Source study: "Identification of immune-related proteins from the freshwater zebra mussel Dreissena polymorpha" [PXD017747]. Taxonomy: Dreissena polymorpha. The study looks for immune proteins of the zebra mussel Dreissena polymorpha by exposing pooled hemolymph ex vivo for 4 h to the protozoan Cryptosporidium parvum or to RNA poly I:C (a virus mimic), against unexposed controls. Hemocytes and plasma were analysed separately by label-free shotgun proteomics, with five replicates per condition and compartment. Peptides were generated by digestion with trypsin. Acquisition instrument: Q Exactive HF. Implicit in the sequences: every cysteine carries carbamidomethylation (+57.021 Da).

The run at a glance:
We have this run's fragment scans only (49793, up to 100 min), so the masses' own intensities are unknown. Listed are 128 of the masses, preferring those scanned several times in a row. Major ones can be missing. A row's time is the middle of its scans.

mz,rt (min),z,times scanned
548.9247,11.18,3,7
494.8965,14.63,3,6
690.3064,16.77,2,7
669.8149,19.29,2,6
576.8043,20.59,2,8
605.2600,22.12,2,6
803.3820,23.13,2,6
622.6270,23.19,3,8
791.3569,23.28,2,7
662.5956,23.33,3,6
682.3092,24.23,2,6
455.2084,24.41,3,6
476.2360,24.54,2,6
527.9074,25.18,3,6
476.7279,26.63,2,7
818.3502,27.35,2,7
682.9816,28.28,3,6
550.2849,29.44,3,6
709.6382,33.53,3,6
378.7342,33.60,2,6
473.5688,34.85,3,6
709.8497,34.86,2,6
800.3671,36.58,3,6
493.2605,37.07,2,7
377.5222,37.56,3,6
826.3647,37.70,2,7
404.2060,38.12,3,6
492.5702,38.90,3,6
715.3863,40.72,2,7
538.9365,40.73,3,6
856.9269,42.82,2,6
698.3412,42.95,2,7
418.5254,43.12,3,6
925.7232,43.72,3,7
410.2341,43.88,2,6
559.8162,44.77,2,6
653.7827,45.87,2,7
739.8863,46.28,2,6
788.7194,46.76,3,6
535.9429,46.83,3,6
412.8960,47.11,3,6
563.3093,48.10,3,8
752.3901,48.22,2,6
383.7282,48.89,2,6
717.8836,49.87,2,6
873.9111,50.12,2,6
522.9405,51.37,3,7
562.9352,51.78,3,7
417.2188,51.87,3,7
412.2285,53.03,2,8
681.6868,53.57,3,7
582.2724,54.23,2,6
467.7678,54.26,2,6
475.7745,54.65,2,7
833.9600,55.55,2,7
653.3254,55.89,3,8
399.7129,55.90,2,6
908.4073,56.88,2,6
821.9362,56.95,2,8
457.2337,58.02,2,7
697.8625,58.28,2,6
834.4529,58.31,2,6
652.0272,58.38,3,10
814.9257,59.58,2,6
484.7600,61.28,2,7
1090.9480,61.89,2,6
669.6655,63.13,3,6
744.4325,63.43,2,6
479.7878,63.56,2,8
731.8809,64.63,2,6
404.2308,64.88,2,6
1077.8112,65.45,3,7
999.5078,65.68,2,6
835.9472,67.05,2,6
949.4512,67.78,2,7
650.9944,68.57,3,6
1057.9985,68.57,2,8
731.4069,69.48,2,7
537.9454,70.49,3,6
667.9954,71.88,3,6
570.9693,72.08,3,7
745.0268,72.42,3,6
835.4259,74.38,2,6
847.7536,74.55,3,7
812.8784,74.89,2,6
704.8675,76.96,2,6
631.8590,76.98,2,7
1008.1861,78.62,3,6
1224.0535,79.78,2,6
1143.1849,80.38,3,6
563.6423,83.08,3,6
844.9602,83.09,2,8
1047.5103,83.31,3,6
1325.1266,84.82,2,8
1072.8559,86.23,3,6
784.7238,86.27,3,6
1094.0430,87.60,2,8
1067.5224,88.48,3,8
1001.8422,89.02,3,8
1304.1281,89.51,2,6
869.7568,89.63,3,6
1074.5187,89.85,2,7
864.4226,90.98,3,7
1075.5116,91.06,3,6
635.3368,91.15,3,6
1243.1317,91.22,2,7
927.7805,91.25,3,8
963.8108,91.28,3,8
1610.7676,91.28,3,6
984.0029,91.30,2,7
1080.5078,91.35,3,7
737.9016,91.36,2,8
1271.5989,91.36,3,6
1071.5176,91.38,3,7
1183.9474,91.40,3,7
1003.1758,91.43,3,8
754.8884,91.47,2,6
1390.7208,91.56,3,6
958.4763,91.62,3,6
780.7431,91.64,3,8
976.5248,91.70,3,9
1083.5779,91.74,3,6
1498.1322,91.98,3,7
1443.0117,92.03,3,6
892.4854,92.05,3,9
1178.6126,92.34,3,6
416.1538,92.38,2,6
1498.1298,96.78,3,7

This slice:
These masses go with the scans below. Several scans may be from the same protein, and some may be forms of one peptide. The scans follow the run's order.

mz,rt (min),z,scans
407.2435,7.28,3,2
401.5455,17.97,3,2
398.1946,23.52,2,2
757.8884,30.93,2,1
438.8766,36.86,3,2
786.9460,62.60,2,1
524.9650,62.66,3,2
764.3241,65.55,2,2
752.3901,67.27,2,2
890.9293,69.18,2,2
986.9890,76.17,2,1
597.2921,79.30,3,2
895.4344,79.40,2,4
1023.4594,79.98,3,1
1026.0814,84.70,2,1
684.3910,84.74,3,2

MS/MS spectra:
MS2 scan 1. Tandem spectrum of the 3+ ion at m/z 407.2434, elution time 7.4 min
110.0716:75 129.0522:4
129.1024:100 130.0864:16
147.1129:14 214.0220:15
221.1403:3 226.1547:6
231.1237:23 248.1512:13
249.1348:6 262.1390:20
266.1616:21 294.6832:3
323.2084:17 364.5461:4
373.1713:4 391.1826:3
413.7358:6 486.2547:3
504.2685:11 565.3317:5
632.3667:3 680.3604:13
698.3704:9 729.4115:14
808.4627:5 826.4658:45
Ion assignments: 147.1129 -> y1 | 262.1390 -> y2 | 391.1826 -> y3 | 504.2685 -> y4 | 632.3667 -> y5 | 729.4115 -> y6 | 826.4658 -> y7 | 413.7358 -> y7++ | 364.5461 -> y9+++ | 266.1616 -> b2 | 294.6832 -> b5++ | 129.1024 -> y1-H2O | 130.0864 -> y1-NH3 | 373.1713 -> y3-H2O | 486.2547 -> y4-H2O | 808.4627 -> y7-H2O | 248.1512 -> b2-H2O | 249.1348 -> b2-NH3 | 226.1547 -> int(KP) | 323.2084 -> int(KPP) | 565.3317 -> int(PPKLE) | 680.3604 -> int(PPKLED) | 110.0716 -> imm. H
Proposed sequence: KHKPPKLEDK (99%)

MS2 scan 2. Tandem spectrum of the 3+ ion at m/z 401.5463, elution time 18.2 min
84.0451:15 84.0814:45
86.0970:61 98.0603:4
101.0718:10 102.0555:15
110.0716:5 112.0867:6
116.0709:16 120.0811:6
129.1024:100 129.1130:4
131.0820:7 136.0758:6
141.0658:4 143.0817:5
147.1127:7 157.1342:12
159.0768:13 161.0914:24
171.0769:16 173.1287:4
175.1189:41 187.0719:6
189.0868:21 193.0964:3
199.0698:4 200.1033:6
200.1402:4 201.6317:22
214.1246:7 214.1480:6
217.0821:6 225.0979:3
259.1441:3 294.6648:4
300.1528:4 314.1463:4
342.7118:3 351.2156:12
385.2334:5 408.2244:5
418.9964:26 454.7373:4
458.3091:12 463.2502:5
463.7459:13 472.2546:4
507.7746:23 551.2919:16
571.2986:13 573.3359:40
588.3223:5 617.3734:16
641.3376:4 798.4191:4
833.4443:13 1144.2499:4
Ion assignments: 175.1189 -> y1 | 201.6317 -> y3++ | 259.1441 -> y4++ | 588.3223 -> y5 | 294.6648 -> y5++ | 408.2244 -> y7++ | 472.2546 -> y8++ | 507.7746 -> y9++ | 551.2919 -> y10++ | 189.0868 -> b2 | 385.2334 -> y3-NH3 | 571.2986 -> y5-NH3 | 798.4191 -> y7-NH3 | 463.2502 -> y8-H2O++ | 463.7459 -> y8-NH3++ | 171.0769 -> b2-H2O | 161.0914 -> a2 | 300.1528 -> int(IAD) | 314.1463 -> int(AQN) | 84.0451 -> imm. Q-NH3 | 86.0970 -> imm. L/I | 101.0718 -> imm. Q | 112.0867 -> imm. R-NH3 | 129.1130 -> imm. R
Proposed sequence: TSAQNIADARR (99%)

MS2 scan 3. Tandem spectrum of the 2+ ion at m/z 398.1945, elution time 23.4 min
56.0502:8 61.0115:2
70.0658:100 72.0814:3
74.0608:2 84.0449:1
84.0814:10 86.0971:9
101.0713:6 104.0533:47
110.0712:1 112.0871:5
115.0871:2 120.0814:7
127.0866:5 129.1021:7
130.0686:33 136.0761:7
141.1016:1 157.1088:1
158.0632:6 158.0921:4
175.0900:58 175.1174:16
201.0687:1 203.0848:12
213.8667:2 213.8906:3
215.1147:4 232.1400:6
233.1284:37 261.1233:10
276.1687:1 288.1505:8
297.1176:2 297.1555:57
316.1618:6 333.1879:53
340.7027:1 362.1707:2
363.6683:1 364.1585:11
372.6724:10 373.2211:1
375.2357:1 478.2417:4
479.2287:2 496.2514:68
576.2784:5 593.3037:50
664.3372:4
Ion assignments: 175.1174 -> y1 | 232.1400 -> y2 | 333.1879 -> y3 | 496.2514 -> y4 | 593.3037 -> y5 | 297.1555 -> y5++ | 664.3372 -> y6 | 203.0848 -> b2 | 157.1088 -> y1-H2O | 158.0921 -> y1-NH3 | 215.1147 -> y2-NH3 | 316.1618 -> y3-NH3 | 478.2417 -> y4-H2O | 479.2287 -> y4-NH3 | 576.2784 -> y5-NH3 | 288.1505 -> y5-H2O++ | 175.0900 -> a2 | 233.1284 -> int(PY-CO) | 261.1233 -> int(PY) | 362.1707 -> int(PYT) | 70.0658 -> imm. P | 74.0608 -> imm. T | 104.0533 -> imm. M | 112.0871 -> imm. R-NH3 | 136.0761 -> imm. Y
Proposed sequence: MAPYTGR (99%)

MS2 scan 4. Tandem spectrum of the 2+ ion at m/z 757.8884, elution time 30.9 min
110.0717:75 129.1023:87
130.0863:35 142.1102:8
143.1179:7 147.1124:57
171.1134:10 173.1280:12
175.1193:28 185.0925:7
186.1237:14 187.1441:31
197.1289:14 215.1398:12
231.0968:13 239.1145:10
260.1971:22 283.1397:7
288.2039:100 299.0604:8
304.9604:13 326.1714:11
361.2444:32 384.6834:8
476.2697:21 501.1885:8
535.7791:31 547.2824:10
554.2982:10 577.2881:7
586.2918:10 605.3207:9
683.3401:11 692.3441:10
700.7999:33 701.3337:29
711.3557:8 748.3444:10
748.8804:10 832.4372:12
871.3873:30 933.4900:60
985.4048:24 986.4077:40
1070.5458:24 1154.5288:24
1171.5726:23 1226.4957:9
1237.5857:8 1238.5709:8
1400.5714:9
Ion assignments: 147.1124 -> y1 | 260.1971 -> y2 | 361.2444 -> y3 | 476.2697 -> y4 | 605.3207 -> y5 | 832.4372 -> y7 | 933.4900 -> y8 | 1070.5458 -> y9 | 535.7791 -> y9++ | 1171.5726 -> y10 | 586.2918 -> y10++ | 701.3337 -> y12++ | 215.1398 -> b2 | 683.3401 -> b6 | 1154.5288 -> b10 | 129.1023 -> y1-H2O | 130.0863 -> y1-NH3 | 577.2881 -> y10-H2O++ | 692.3441 -> y12-H2O++ | 197.1289 -> b2-H2O | 326.1714 -> b3-H2O | 1237.5857 -> b11-H2O | 1238.5709 -> b11-NH3 | 187.1441 -> a2 | 748.8804 -> prec-H2O++ | 231.0968 -> int(TE) | 239.1145 -> int(TH) | 110.0717 -> imm. H
Proposed sequence: ITETHTQVEDTLK (75%)

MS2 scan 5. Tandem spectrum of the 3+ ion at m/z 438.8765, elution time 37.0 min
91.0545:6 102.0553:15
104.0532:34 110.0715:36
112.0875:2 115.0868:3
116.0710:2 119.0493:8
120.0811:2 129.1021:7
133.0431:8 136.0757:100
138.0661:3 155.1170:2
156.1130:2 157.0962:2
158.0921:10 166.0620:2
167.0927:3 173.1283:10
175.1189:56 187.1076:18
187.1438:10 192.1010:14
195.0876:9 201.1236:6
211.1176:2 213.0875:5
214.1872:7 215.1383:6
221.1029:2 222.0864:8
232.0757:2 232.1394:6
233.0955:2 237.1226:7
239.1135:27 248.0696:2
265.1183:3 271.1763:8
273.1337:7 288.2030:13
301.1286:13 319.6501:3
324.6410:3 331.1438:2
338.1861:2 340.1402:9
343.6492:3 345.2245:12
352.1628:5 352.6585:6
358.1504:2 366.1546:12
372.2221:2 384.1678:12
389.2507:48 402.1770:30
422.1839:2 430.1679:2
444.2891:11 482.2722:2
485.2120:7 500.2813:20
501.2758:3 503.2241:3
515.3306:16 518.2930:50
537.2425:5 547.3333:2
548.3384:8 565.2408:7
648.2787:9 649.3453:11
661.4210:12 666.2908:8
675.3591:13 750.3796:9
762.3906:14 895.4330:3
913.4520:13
Ion assignments: 175.1189 -> y1 | 288.2030 -> y2 | 389.2507 -> y3 | 518.2930 -> y4 | 750.3796 -> y6 | 913.4520 -> y7 | 265.1183 -> b2 | 402.1770 -> b3 | 565.2408 -> b4 | 666.2908 -> b5 | 158.0921 -> y1-NH3 | 271.1763 -> y2-NH3 | 372.2221 -> y3-NH3 | 500.2813 -> y4-H2O | 895.4330 -> y7-H2O | 384.1678 -> b3-H2O | 648.2787 -> b5-H2O | 324.6410 -> b5-H2O++ | 237.1226 -> a2 | 537.2425 -> a4 | 187.1438 -> int(TL-CO) | 211.1176 -> int(TH-CO) | 215.1383 -> int(TL) | 221.1029 -> int(TH-H2O) | 233.0955 -> int(TM) | 239.1135 -> int(TH) | 273.1337 -> int(HY-CO) | 301.1286 -> int(HY) | 503.2241 -> int(THYT) | 102.0553 -> imm. E | 104.0532 -> imm. M | 110.0715 -> imm. H | 112.0875 -> imm. R-NH3 | 136.0757 -> imm. Y
Proposed sequence: YTHYTMETLR (99%)

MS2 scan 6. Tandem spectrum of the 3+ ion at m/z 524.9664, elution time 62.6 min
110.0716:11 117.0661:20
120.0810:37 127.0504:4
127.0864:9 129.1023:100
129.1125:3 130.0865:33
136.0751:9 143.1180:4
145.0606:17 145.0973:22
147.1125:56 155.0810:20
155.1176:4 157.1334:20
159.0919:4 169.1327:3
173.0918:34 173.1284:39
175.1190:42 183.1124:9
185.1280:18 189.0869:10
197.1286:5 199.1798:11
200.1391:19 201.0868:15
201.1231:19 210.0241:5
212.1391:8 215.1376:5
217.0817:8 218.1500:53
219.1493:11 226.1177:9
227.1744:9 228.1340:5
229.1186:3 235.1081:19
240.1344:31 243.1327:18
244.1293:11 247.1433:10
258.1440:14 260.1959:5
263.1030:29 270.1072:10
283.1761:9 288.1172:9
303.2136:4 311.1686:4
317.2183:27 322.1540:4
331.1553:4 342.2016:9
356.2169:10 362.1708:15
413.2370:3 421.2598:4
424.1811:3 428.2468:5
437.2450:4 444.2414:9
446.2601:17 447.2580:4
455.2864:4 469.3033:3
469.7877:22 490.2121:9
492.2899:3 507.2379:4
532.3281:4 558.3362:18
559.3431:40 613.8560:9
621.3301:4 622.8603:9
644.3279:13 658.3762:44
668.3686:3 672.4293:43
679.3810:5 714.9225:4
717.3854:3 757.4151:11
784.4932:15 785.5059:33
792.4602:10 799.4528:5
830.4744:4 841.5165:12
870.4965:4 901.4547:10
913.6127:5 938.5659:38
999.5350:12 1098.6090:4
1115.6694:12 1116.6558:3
Ion assignments: 147.1125 -> y1 | 218.1500 -> y2 | 317.2183 -> y3 | 446.2601 -> y4 | 559.3431 -> y5 | 672.4293 -> y6 | 785.5059 -> y7 | 913.6127 -> y8 | 1115.6694 -> y10 | 558.3362 -> y10++ | 622.8603 -> y11++ | 658.3762 -> y12++ | 714.9225 -> y13++ | 145.0606 -> b2 | 258.1440 -> b3 | 901.4547 -> b9 | 129.1023 -> y1-H2O | 130.0865 -> y1-NH3 | 200.1391 -> y2-H2O | 201.1231 -> y2-NH3 | 428.2468 -> y4-H2O | 613.8560 -> y11-H2O++ | 127.0504 -> b2-H2O | 240.1344 -> b3-H2O | 311.1686 -> b4-H2O | 117.0661 -> a2 | 270.1072 -> int(AES-H2O) | 288.1172 -> int(AES) | 342.2016 -> int(LEV) | 356.2169 -> int(ILE) | 413.2370 -> int(LEVA) | 444.2414 -> int(SDKI) | 455.2864 -> int(ILEV) | 469.3033 -> int(IILE)
Proposed sequence: GSLAESDKIILEVAK (99%)

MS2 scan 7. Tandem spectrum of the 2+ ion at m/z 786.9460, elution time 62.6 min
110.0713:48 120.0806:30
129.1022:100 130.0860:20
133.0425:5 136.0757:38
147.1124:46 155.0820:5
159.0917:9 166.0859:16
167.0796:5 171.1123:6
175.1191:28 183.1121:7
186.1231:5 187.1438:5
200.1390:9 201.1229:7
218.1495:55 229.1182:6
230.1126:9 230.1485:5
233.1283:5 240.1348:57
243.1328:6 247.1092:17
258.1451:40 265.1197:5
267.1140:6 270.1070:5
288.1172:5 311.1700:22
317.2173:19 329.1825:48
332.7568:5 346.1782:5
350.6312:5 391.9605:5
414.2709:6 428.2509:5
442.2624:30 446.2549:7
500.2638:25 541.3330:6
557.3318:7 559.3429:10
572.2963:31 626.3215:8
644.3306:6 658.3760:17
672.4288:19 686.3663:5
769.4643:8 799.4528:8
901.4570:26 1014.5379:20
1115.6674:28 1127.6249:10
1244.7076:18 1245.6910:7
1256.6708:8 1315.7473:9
The same neutral mass as scan 6, in a different charge state and at about the same time. The peaks in common include that scan's y1, y2, y3, y4, y5, y6, y10 and y12++.
Ion assignments: 147.1124 -> y1 | 218.1495 -> y2 | 317.2173 -> y3 | 446.2549 -> y4 | 559.3429 -> y5 | 672.4288 -> y6 | 1115.6674 -> y10 | 1244.7076 -> y11 | 1315.7473 -> y12 | 658.3760 -> y12++ | 258.1451 -> b3 | 329.1825 -> b4 | 901.4570 -> b9 | 1014.5379 -> b10 | 1127.6249 -> b11 | 1256.6708 -> b12 | 129.1022 -> y1-H2O | 130.0860 -> y1-NH3 | 200.1390 -> y2-H2O | 201.1229 -> y2-NH3 | 428.2509 -> y4-H2O | 541.3330 -> y5-H2O | 240.1348 -> b3-H2O | 311.1700 -> b4-H2O | 230.1485 -> a3 | 171.1123 -> int(VA) | 229.1182 -> int(EV) | 243.1328 -> int(LE) | 270.1070 -> int(AES-H2O) | 288.1172 -> int(AES)
Proposed sequence: GSLAESDKIILEVAK (99%)

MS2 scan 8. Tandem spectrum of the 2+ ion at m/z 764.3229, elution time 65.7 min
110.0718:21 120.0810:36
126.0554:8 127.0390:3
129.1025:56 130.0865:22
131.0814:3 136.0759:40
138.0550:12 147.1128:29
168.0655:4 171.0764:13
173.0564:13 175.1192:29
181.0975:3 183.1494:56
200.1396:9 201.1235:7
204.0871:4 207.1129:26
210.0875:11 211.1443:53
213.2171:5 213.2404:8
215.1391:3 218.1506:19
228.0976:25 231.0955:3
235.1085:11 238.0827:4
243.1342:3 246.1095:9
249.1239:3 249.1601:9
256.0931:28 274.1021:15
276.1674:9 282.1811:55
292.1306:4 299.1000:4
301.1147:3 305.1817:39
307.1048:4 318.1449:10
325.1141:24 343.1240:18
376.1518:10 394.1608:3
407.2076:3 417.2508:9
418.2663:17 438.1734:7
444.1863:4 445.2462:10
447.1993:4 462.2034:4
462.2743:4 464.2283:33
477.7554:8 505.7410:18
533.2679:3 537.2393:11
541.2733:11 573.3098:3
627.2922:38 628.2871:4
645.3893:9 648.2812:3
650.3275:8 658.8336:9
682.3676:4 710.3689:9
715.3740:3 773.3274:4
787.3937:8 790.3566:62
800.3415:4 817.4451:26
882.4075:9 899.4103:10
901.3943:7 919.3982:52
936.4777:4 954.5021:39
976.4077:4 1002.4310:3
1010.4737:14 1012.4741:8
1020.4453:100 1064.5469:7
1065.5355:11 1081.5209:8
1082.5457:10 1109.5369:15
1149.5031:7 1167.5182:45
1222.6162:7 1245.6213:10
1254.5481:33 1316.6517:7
Ion assignments: 175.1192 -> y1 | 276.1674 -> y2 | 407.2076 -> y3 | 464.2283 -> y4 | 627.2922 -> y5 | 790.3566 -> y6 | 919.3982 -> y7 | 1020.4453 -> y8 | 1167.5182 -> y9 | 1254.5481 -> y10 | 173.0564 -> b2 | 274.1021 -> b3 | 447.1993 -> y4-NH3 | 773.3274 -> y6-NH3 | 901.3943 -> y7-H2O | 1002.4310 -> y8-H2O | 1149.5031 -> y9-H2O | 256.0931 -> b3-H2O | 343.1240 -> b4-H2O | 246.1095 -> a3 | 376.1518 -> int(TEY-H2O) | 394.1608 -> int(TEY) | 120.0810 -> imm. F | 136.0759 -> imm. Y
Proposed sequence: DGTSFTEYYGMTR (99%)

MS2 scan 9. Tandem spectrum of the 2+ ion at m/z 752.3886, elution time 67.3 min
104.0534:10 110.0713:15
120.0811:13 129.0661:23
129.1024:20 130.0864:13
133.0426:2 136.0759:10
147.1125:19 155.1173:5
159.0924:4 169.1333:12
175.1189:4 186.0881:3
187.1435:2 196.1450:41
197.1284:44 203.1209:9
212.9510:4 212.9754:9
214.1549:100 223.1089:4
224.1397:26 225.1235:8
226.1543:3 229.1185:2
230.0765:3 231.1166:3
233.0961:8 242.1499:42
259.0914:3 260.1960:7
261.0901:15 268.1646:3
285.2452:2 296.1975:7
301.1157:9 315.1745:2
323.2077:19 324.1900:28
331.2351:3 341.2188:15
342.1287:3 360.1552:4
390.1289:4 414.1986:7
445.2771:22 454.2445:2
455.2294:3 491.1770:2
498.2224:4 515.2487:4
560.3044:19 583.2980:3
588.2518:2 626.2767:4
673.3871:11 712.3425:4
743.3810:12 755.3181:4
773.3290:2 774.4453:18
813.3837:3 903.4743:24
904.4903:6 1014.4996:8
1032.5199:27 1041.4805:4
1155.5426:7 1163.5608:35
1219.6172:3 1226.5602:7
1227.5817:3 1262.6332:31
Ion assignments: 147.1125 -> y1 | 260.1960 -> y2 | 331.2351 -> y3 | 445.2771 -> y4 | 560.3044 -> y5 | 673.3871 -> y6 | 903.4743 -> y8 | 1032.5199 -> y9 | 1163.5608 -> y10 | 1262.6332 -> y11 | 242.1499 -> b2 | 341.2188 -> b3 | 129.1024 -> y1-H2O | 130.0864 -> y1-NH3 | 224.1397 -> b2-H2O | 225.1235 -> b2-NH3 | 323.2077 -> b3-H2O | 324.1900 -> b3-NH3 | 454.2445 -> b4-H2O | 455.2294 -> b4-NH3 | 813.3837 -> b7-H2O | 1155.5426 -> b10-H2O | 1226.5602 -> b11-H2O | 214.1549 -> a2 | 743.3810 -> prec-H2O++ | 186.0881 -> int(NA) | 203.1209 -> int(VM-CO) | 229.1185 -> int(LD) | 230.0765 -> int(DN) | 231.1166 -> int(VM) | 233.0961 -> int(ME-CO) | 259.0914 -> int(EE) | 261.0901 -> int(ME) | 301.1157 -> int(DNA) | 414.1986 -> int(LDNA) | 491.1770 -> int(MEET) | 104.0534 -> imm. M
Proposed sequence: QIVMEETLDNAIK (99%)

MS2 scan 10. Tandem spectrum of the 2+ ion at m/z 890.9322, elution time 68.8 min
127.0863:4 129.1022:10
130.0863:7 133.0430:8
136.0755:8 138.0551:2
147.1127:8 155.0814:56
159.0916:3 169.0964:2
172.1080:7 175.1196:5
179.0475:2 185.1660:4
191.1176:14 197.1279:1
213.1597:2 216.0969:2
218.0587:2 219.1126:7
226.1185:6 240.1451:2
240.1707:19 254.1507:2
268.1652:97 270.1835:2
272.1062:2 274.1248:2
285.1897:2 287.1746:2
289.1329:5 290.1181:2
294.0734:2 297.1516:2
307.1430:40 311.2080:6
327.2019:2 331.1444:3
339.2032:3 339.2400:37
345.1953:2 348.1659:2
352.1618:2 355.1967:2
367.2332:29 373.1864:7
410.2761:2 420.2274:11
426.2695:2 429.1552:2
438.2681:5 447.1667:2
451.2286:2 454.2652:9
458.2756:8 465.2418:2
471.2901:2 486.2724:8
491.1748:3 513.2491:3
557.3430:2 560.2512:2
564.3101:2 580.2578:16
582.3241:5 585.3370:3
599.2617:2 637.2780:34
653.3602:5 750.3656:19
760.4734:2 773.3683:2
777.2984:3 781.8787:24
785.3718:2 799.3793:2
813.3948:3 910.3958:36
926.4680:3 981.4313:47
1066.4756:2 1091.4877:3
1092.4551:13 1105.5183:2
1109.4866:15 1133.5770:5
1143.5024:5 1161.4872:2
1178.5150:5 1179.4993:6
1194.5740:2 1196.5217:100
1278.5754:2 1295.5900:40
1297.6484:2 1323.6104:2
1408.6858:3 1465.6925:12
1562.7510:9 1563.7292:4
Ion assignments: 147.1127 -> y1 | 307.1430 -> y2 | 420.2274 -> y3 | 580.2578 -> y4 | 637.2780 -> y5 | 750.3656 -> y6 | 910.3958 -> y7 | 981.4313 -> y8 | 1109.4866 -> y9 | 1196.5217 -> y10 | 1295.5900 -> y11 | 1408.6858 -> y12 | 1465.6925 -> y13 | 1562.7510 -> y14 | 781.8787 -> y14++ | 219.1126 -> b2 | 373.1864 -> b4 | 486.2724 -> b5 | 585.3370 -> b6 | 129.1022 -> y1-H2O | 130.0863 -> y1-NH3 | 289.1329 -> y2-H2O | 290.1181 -> y2-NH3 | 1092.4551 -> y9-NH3 | 1178.5150 -> y10-H2O | 1179.4993 -> y10-NH3 | 773.3683 -> y14-NH3++ | 191.1176 -> a2 | 458.2756 -> a5 | 557.3430 -> a6 | 127.0863 -> int(PG-CO) | 155.0814 -> int(PG) | 169.0964 -> int(AP) | 185.1660 -> int(LV-CO) | 213.1597 -> int(LV) | 216.0969 -> int(SQ) | 218.0587 -> int(GC) | 226.1185 -> int(APG) | 268.1652 -> int(PGL) | 270.1835 -> int(GLV) | 331.1444 -> int(CLG) | 339.2032 -> int(APGL) | 367.2332 -> int(PGLV) | 447.1667 -> int(SQAC) | 454.2652 -> int(PGLVS) | 491.1748 -> int(CLGC) | 582.3241 -> int(PGLVSQ) | 133.0430 -> imm. C(cam)
Proposed sequence: FAPGLVSQACLGCICK (99%)

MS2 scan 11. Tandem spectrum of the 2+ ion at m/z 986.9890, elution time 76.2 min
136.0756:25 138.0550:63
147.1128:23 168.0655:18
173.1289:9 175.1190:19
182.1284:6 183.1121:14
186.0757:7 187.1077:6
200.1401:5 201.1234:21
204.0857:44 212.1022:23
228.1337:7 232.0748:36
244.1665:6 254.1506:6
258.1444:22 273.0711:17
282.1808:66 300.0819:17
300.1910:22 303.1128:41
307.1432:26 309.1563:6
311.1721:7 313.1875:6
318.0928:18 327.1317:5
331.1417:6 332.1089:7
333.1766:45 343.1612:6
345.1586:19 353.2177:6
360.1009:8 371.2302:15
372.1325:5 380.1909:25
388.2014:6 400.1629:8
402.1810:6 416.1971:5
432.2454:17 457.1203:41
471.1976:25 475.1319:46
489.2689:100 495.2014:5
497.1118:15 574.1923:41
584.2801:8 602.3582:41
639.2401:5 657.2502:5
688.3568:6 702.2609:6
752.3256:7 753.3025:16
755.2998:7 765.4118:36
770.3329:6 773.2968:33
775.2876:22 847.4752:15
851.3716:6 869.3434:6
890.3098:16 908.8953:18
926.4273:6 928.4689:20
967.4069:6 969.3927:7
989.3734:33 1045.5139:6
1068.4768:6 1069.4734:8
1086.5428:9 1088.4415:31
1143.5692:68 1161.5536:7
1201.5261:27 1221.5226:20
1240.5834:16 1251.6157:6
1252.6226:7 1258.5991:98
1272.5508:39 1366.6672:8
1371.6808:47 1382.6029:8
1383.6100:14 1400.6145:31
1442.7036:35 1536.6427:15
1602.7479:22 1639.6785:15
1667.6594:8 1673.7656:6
Ion assignments: 147.1128 -> y1 | 333.1766 -> y3 | 432.2454 -> y4 | 489.2689 -> y5 | 602.3582 -> y6 | 765.4118 -> y7 | 928.4689 -> y8 | 1086.5428 -> y10 | 1143.5692 -> y11 | 1258.5991 -> y12 | 1371.6808 -> y13 | 1442.7036 -> y14 | 1602.7479 -> y15 | 1673.7656 -> y16 | 201.1234 -> b2 | 300.1910 -> b3 | 371.2302 -> b4 | 1045.5139 -> b11 | 258.1444 -> y2-H2O | 1240.5834 -> y12-H2O | 183.1121 -> b2-H2O | 282.1808 -> b3-H2O | 353.2177 -> b4-H2O | 584.2801 -> b6-H2O | 926.4273 -> b10-H2O | 173.1289 -> a2 | 187.1077 -> int(SV) | 232.0748 -> int(AC) | 303.1128 -> int(ACA) | 327.1317 -> int(YY) | 331.1417 -> int(VAC) | 343.1612 -> int(IDGG) | 345.1586 -> int(CAI) | 402.1810 -> int(VACA) | 416.1971 -> int(ACAI) | 136.0756 -> imm. Y
Proposed sequence: LSVACAIDGGTYYIGVGEK (99%)

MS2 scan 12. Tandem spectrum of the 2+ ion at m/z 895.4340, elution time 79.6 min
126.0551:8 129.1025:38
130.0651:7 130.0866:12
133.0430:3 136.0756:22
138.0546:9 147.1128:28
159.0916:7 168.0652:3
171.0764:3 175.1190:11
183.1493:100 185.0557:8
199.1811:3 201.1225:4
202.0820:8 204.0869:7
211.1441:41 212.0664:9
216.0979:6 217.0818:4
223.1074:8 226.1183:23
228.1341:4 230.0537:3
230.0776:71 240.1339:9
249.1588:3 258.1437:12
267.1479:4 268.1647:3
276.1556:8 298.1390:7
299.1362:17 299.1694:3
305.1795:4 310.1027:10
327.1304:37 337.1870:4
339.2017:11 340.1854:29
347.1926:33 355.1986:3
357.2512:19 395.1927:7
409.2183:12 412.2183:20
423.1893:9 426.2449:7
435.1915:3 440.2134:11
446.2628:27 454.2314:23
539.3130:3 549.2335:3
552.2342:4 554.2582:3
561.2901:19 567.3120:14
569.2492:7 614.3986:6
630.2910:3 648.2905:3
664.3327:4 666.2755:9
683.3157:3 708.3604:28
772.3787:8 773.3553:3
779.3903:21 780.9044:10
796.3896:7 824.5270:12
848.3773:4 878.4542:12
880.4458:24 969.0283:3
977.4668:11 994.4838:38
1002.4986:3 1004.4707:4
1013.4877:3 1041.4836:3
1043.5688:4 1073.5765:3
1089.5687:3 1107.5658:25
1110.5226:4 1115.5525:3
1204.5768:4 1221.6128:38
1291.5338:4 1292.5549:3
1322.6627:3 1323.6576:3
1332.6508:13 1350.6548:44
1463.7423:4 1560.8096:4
Ion assignments: 147.1128 -> y1 | 276.1556 -> y2 | 347.1926 -> y3 | 446.2628 -> y4 | 561.2901 -> y5 | 708.3604 -> y6 | 779.3903 -> y7 | 880.4458 -> y8 | 994.4838 -> y9 | 1107.5658 -> y10 | 1221.6128 -> y11 | 1350.6548 -> y12 | 1463.7423 -> y13 | 1560.8096 -> y14 | 780.9044 -> y14++ | 230.0776 -> b2 | 327.1304 -> b3 | 440.2134 -> b4 | 569.2492 -> b5 | 796.3896 -> b7 | 129.1025 -> y1-H2O | 130.0866 -> y1-NH3 | 258.1437 -> y2-H2O | 977.4668 -> y9-NH3 | 1089.5687 -> y10-H2O | 1204.5768 -> y11-NH3 | 1332.6508 -> y12-H2O | 772.3787 -> y14-NH3++ | 212.0664 -> b2-H2O | 310.1027 -> b3-NH3 | 423.1893 -> b4-NH3 | 552.2342 -> b5-NH3 | 666.2755 -> b6-NH3 | 202.0820 -> a2 | 299.1362 -> a3 | 412.2183 -> a4 | 183.1493 -> int(PI-CO) | 211.1441 -> int(PI) | 216.0979 -> int(NT) | 228.1341 -> int(NL) | 340.1854 -> int(PIE) | 435.1915 -> int(TAFD) | 454.2314 -> int(NPIE) | 567.3120 -> int(PIENL)
Proposed sequence: DNPIENLNTAFDVAEK (99%)

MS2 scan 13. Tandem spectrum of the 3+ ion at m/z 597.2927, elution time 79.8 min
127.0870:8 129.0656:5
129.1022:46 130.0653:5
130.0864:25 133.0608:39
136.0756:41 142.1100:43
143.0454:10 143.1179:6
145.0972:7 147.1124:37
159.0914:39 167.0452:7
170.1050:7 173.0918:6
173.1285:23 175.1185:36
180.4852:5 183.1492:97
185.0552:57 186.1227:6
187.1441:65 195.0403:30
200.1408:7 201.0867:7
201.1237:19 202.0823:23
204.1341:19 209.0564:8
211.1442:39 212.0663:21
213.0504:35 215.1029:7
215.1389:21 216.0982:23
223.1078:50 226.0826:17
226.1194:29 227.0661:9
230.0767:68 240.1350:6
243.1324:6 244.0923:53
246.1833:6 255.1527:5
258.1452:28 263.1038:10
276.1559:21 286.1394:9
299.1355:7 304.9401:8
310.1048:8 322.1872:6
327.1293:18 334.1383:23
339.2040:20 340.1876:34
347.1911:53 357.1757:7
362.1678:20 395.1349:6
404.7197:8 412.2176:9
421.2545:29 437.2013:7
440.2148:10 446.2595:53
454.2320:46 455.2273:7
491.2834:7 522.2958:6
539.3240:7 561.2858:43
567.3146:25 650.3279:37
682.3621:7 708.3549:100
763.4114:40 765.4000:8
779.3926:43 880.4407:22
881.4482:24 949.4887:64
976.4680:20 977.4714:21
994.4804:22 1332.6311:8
Same neutral mass as scan 12, at another charge and at about the same time. Shared peaks include that scan's y2, y3, y4, y5, y6, y7, y8 and y9.
Ion assignments: 147.1124 -> y1 | 276.1559 -> y2 | 347.1911 -> y3 | 446.2595 -> y4 | 561.2858 -> y5 | 708.3549 -> y6 | 779.3926 -> y7 | 880.4407 -> y8 | 994.4804 -> y9 | 230.0767 -> b2 | 327.1293 -> b3 | 440.2148 -> b4 | 129.1022 -> y1-H2O | 130.0864 -> y1-NH3 | 258.1452 -> y2-H2O | 976.4680 -> y9-H2O | 1332.6311 -> y12-H2O | 212.0663 -> b2-H2O | 213.0504 -> b2-NH3 | 310.1048 -> b3-NH3 | 202.0823 -> a2 | 299.1355 -> a3 | 412.2176 -> a4 | 286.1394 -> int(DVA) | 334.1383 -> int(AFD) | 340.1876 -> int(PIE) | 357.1757 -> int(IEN) | 362.1678 -> int(FDV) | 454.2320 -> int(NPIE) | 567.3146 -> int(PIENL) | 881.4482 -> y8 13C | 977.4714 -> y9-H2O 13C
Proposed sequence: DNPIENLNTAFDVAEK (99%)

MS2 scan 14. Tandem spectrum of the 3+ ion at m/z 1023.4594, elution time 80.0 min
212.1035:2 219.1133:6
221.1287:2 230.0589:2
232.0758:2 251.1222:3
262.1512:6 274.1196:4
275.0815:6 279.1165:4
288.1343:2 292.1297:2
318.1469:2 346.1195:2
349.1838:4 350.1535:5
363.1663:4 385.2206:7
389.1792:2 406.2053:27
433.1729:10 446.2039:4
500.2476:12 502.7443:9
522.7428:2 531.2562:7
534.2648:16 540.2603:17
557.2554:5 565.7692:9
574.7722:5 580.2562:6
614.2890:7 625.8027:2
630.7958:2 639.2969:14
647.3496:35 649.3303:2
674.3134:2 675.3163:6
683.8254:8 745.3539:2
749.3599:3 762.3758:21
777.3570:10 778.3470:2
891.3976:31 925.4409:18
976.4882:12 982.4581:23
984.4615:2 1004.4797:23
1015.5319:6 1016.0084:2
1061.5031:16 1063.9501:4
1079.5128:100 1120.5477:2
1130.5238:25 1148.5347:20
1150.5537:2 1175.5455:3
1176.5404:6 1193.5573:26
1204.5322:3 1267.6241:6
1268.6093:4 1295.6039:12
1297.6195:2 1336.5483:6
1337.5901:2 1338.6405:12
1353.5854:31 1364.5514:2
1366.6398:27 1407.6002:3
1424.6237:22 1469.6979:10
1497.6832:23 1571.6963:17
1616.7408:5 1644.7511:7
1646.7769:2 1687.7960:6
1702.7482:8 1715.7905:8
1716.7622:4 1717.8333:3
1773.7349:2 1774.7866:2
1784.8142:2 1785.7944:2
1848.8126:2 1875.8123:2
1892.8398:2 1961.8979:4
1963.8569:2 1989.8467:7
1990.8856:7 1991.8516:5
Ion assignments: 262.1512 -> y2 | 349.1838 -> y3 | 406.2053 -> y4 | 534.2648 -> y5 | 647.3496 -> y6 | 762.3758 -> y7 | 925.4409 -> y8 | 982.4581 -> y9 | 1079.5128 -> y10 | 540.2603 -> y10++ | 1193.5573 -> y11 | 1353.5854 -> y12 | 1424.6237 -> y13 | 1571.6963 -> y14 | 1702.7482 -> y15 | 385.2206 -> b3 | 500.2476 -> b4 | 614.2890 -> b5 | 777.3570 -> b6 | 389.1792 -> b6++ | 891.3976 -> b7 | 446.2039 -> b7++ | 1004.4797 -> b8 | 502.7443 -> b8++ | 1061.5031 -> b9 | 531.2562 -> b9++ | 1148.5347 -> b10 | 574.7722 -> b10++ | 1295.6039 -> b11 | 1366.6398 -> b12 | 683.8254 -> b12++ | 1497.6832 -> b13 | 1644.7511 -> b14 | 1715.7905 -> b15 | 1875.8123 -> b16 | 1989.8467 -> b17 | 745.3539 -> y7-NH3 | 1175.5455 -> y11-H2O | 1176.5404 -> y11-NH3 | 1407.6002 -> y13-NH3 | 522.7428 -> b9-NH3++ | 1130.5238 -> b10-H2O | 565.7692 -> b10-H2O++ | 639.2969 -> b11-H2O++ | 675.3163 -> b12-NH3++ | 1063.9501 -> b19-NH3++ | 749.3599 -> a6 | 976.4882 -> a8 | 1120.5477 -> a10 | 1338.6405 -> a12 | 1687.7960 -> a15 | 212.1035 -> int(NP) | 219.1133 -> int(FA) | 232.0758 -> int(AC) | 251.1222 -> int(MF-CO) | 274.1196 -> int(GSF-H2O) | 275.0815 -> int(CN) | 279.1165 -> int(MF) | 292.1297 -> int(GSF) | 318.1469 -> int(PGY) | 346.1195 -> int(ACN) | 350.1535 -> int(FAM) | 363.1663 -> int(GSFA) | 433.1729 -> int(PGYD) | 674.3134 -> int(PGYDLQ)
Proposed sequence: RLDDNYNIGSFAMFACNPGYDLQGSSR (75%)

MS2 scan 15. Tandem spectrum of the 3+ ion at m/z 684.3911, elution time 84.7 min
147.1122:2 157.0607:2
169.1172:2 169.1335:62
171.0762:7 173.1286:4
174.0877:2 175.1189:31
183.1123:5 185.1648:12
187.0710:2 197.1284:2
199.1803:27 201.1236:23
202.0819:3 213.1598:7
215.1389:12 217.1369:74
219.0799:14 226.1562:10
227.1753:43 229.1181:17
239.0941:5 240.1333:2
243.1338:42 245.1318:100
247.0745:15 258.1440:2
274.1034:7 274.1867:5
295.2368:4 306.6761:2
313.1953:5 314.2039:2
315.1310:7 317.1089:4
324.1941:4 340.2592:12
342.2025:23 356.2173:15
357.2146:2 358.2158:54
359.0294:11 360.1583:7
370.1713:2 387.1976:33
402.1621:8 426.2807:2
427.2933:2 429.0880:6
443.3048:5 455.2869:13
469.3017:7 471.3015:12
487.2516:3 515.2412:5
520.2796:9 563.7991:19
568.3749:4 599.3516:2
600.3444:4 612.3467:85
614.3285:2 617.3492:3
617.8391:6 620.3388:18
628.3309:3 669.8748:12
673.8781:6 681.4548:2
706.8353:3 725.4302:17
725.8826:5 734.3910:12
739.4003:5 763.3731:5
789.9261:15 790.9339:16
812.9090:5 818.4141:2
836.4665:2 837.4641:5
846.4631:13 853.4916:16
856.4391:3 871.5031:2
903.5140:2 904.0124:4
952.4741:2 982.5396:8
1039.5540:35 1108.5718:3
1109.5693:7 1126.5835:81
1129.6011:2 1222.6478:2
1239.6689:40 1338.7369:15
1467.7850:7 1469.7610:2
Ion assignments: 175.1189 -> y1 | 387.1976 -> y3 | 612.3467 -> y5 | 306.6761 -> y5++ | 725.4302 -> y6 | 853.4916 -> y7 | 982.5396 -> y8 | 1039.5540 -> y9 | 520.2796 -> y9++ | 1126.5835 -> y10 | 563.7991 -> y10++ | 1239.6689 -> y11 | 620.3388 -> y11++ | 1338.7369 -> y12 | 669.8748 -> y12++ | 1467.7850 -> y13 | 734.3910 -> y13++ | 790.9339 -> y14++ | 904.0124 -> y16++ | 245.1318 -> b2 | 358.2158 -> b3 | 471.3015 -> b4 | 370.1713 -> y3-NH3 | 836.4665 -> y7-NH3 | 1108.5718 -> y10-H2O | 1109.5693 -> y10-NH3 | 1222.6478 -> y11-NH3 | 725.8826 -> y13-NH3++ | 217.1369 -> a2 | 443.3048 -> a4 | 173.1286 -> int(IS-CO) | 183.1123 -> int(IS-H2O) | 185.1648 -> int(VI-CO) | 187.0710 -> int(GE) | 199.1803 -> int(LL-CO) | 201.1236 -> int(IS) | 213.1598 -> int(VI) | 215.1389 -> int(LE-CO) | 226.1562 -> int(PK) | 227.1753 -> int(LL) | 229.1181 -> int(EV) | 240.1333 -> int(ISG-H2O) | 243.1338 -> int(LE) | 258.1440 -> int(ISG) | 274.1034 -> int(SGE) | 315.1310 -> int(GEQ) | 324.1941 -> int(LEV-H2O) | 340.2592 -> int(LLL) | 342.2025 -> int(LEV) | 356.2173 -> int(LLE) | 357.2146 -> int(VISG) | 402.1621 -> int(SGEQ) | 455.2869 -> int(LLEV) | 469.3017 -> int(LLLE)
Proposed sequence: LMLLLEVISGEQLPKPDR (99%)

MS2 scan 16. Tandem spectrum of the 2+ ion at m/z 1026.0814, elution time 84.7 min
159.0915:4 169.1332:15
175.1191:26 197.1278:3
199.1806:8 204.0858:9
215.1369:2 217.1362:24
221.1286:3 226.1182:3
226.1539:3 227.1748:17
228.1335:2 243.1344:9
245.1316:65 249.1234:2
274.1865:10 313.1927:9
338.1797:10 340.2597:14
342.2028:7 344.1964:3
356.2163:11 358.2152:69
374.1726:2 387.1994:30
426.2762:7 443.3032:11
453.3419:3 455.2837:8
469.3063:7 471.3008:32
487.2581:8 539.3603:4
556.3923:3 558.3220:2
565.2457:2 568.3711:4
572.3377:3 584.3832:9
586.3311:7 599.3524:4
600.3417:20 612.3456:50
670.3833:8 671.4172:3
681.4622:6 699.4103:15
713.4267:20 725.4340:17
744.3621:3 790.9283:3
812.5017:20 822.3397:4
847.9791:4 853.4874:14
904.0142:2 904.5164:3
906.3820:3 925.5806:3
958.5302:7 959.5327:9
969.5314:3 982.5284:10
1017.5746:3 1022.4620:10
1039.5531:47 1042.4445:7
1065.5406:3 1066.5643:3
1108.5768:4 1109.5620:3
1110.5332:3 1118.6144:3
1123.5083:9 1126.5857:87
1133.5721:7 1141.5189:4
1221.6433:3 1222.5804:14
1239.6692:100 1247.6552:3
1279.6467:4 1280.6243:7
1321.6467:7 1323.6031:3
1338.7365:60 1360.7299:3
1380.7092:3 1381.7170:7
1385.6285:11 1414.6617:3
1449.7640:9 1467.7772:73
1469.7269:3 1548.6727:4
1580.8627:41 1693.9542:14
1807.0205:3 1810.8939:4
The same neutral mass as scan 15, at another charge and at about the same time. Recurring here: scan 15's y8, y9, y10, y11, y12, y13, y14++ and y16++.
Ion assignments: 175.1191 -> y1 | 387.1994 -> y3 | 612.3456 -> y5 | 725.4340 -> y6 | 853.4874 -> y7 | 982.5284 -> y8 | 1039.5531 -> y9 | 1126.5857 -> y10 | 1239.6692 -> y11 | 1338.7365 -> y12 | 1467.7772 -> y13 | 1580.8627 -> y14 | 790.9283 -> y14++ | 1693.9542 -> y15 | 1807.0205 -> y16 | 904.0142 -> y16++ | 969.5314 -> y17++ | 245.1316 -> b2 | 358.2152 -> b3 | 471.3008 -> b4 | 584.3832 -> b5 | 713.4267 -> b6 | 812.5017 -> b7 | 925.5806 -> b8 | 1108.5768 -> y10-H2O | 1109.5620 -> y10-NH3 | 1449.7640 -> y13-H2O | 217.1362 -> a2 | 443.3032 -> a4 | 556.3923 -> a5 | 1017.5746 -> prec-NH3++ | 199.1806 -> int(LL-CO) | 215.1369 -> int(LE-CO) | 226.1539 -> int(PK) | 227.1748 -> int(LL) | 243.1344 -> int(LE) | 340.2597 -> int(LLL) | 342.2028 -> int(LEV) | 356.2163 -> int(LLE) | 455.2837 -> int(LLEV) | 904.5164 -> y16++ 13C
Proposed sequence: LMLLLEVISGEQLPKPDR (99%)

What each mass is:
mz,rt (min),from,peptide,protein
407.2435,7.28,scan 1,KHKPPKLEDK,F-actin cross-linking protein (A0A9D4KXE1)
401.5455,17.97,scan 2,TSAQNIADARR,dihydropyrimidinase (A0A9D4MVN4)
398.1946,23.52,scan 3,MAPYTGR,F-actin cross-linking protein (A0A9D4KXE1)
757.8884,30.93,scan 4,ITETHTQVEDTLK (uncertain),-
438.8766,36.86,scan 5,YTHYTMETLR,F-actin cross-linking protein (A0A9D4KXE1)
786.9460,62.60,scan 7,GSLAESDKIILEVAK,H(+)-transporting two-sector ATPase (A0A9D3YIE1)
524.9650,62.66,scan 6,GSLAESDKIILEVAK,H(+)-transporting two-sector ATPase (A0A9D3YIE1)
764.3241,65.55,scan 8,DGTSFTEYYGMTR,Uncharacterized protein (A0A9D4H3H2)
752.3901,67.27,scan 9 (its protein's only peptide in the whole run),QIVMEETLDNAIK,C1q domain-containing protein (A0A9D4JG89) (rests on one peptide)
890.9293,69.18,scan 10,FAPGLVSQACLGCICK,lysozyme (A0A9D4EFK7)
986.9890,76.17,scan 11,LSVACAIDGGTYYIGVGEK,VWFC domain-containing protein (A0A9D4LSH1)
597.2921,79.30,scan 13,DNPIENLNTAFDVAEK,F-actin cross-linking protein (A0A9D4KXE1)
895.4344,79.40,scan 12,DNPIENLNTAFDVAEK,F-actin cross-linking protein (A0A9D4KXE1)
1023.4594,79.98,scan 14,RLDDNYNIGSFAMFACNPGYDLQGSSR (uncertain),-
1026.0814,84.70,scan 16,LMLLLEVISGEQLPKPDR,F-actin cross-linking protein (A0A9D4KXE1)
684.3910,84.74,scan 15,LMLLLEVISGEQLPKPDR,F-actin cross-linking protein (A0A9D4KXE1)

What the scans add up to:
- Scans 1, 3, 5, 12, 13, 15 and 16: 5 peptides of F-actin cross-linking protein (DPMN_090261, A0A9D4KXE1). These scans cover residues 64-81, 198-213, 321-330, 703-712 and 862-868 of its 927 residues.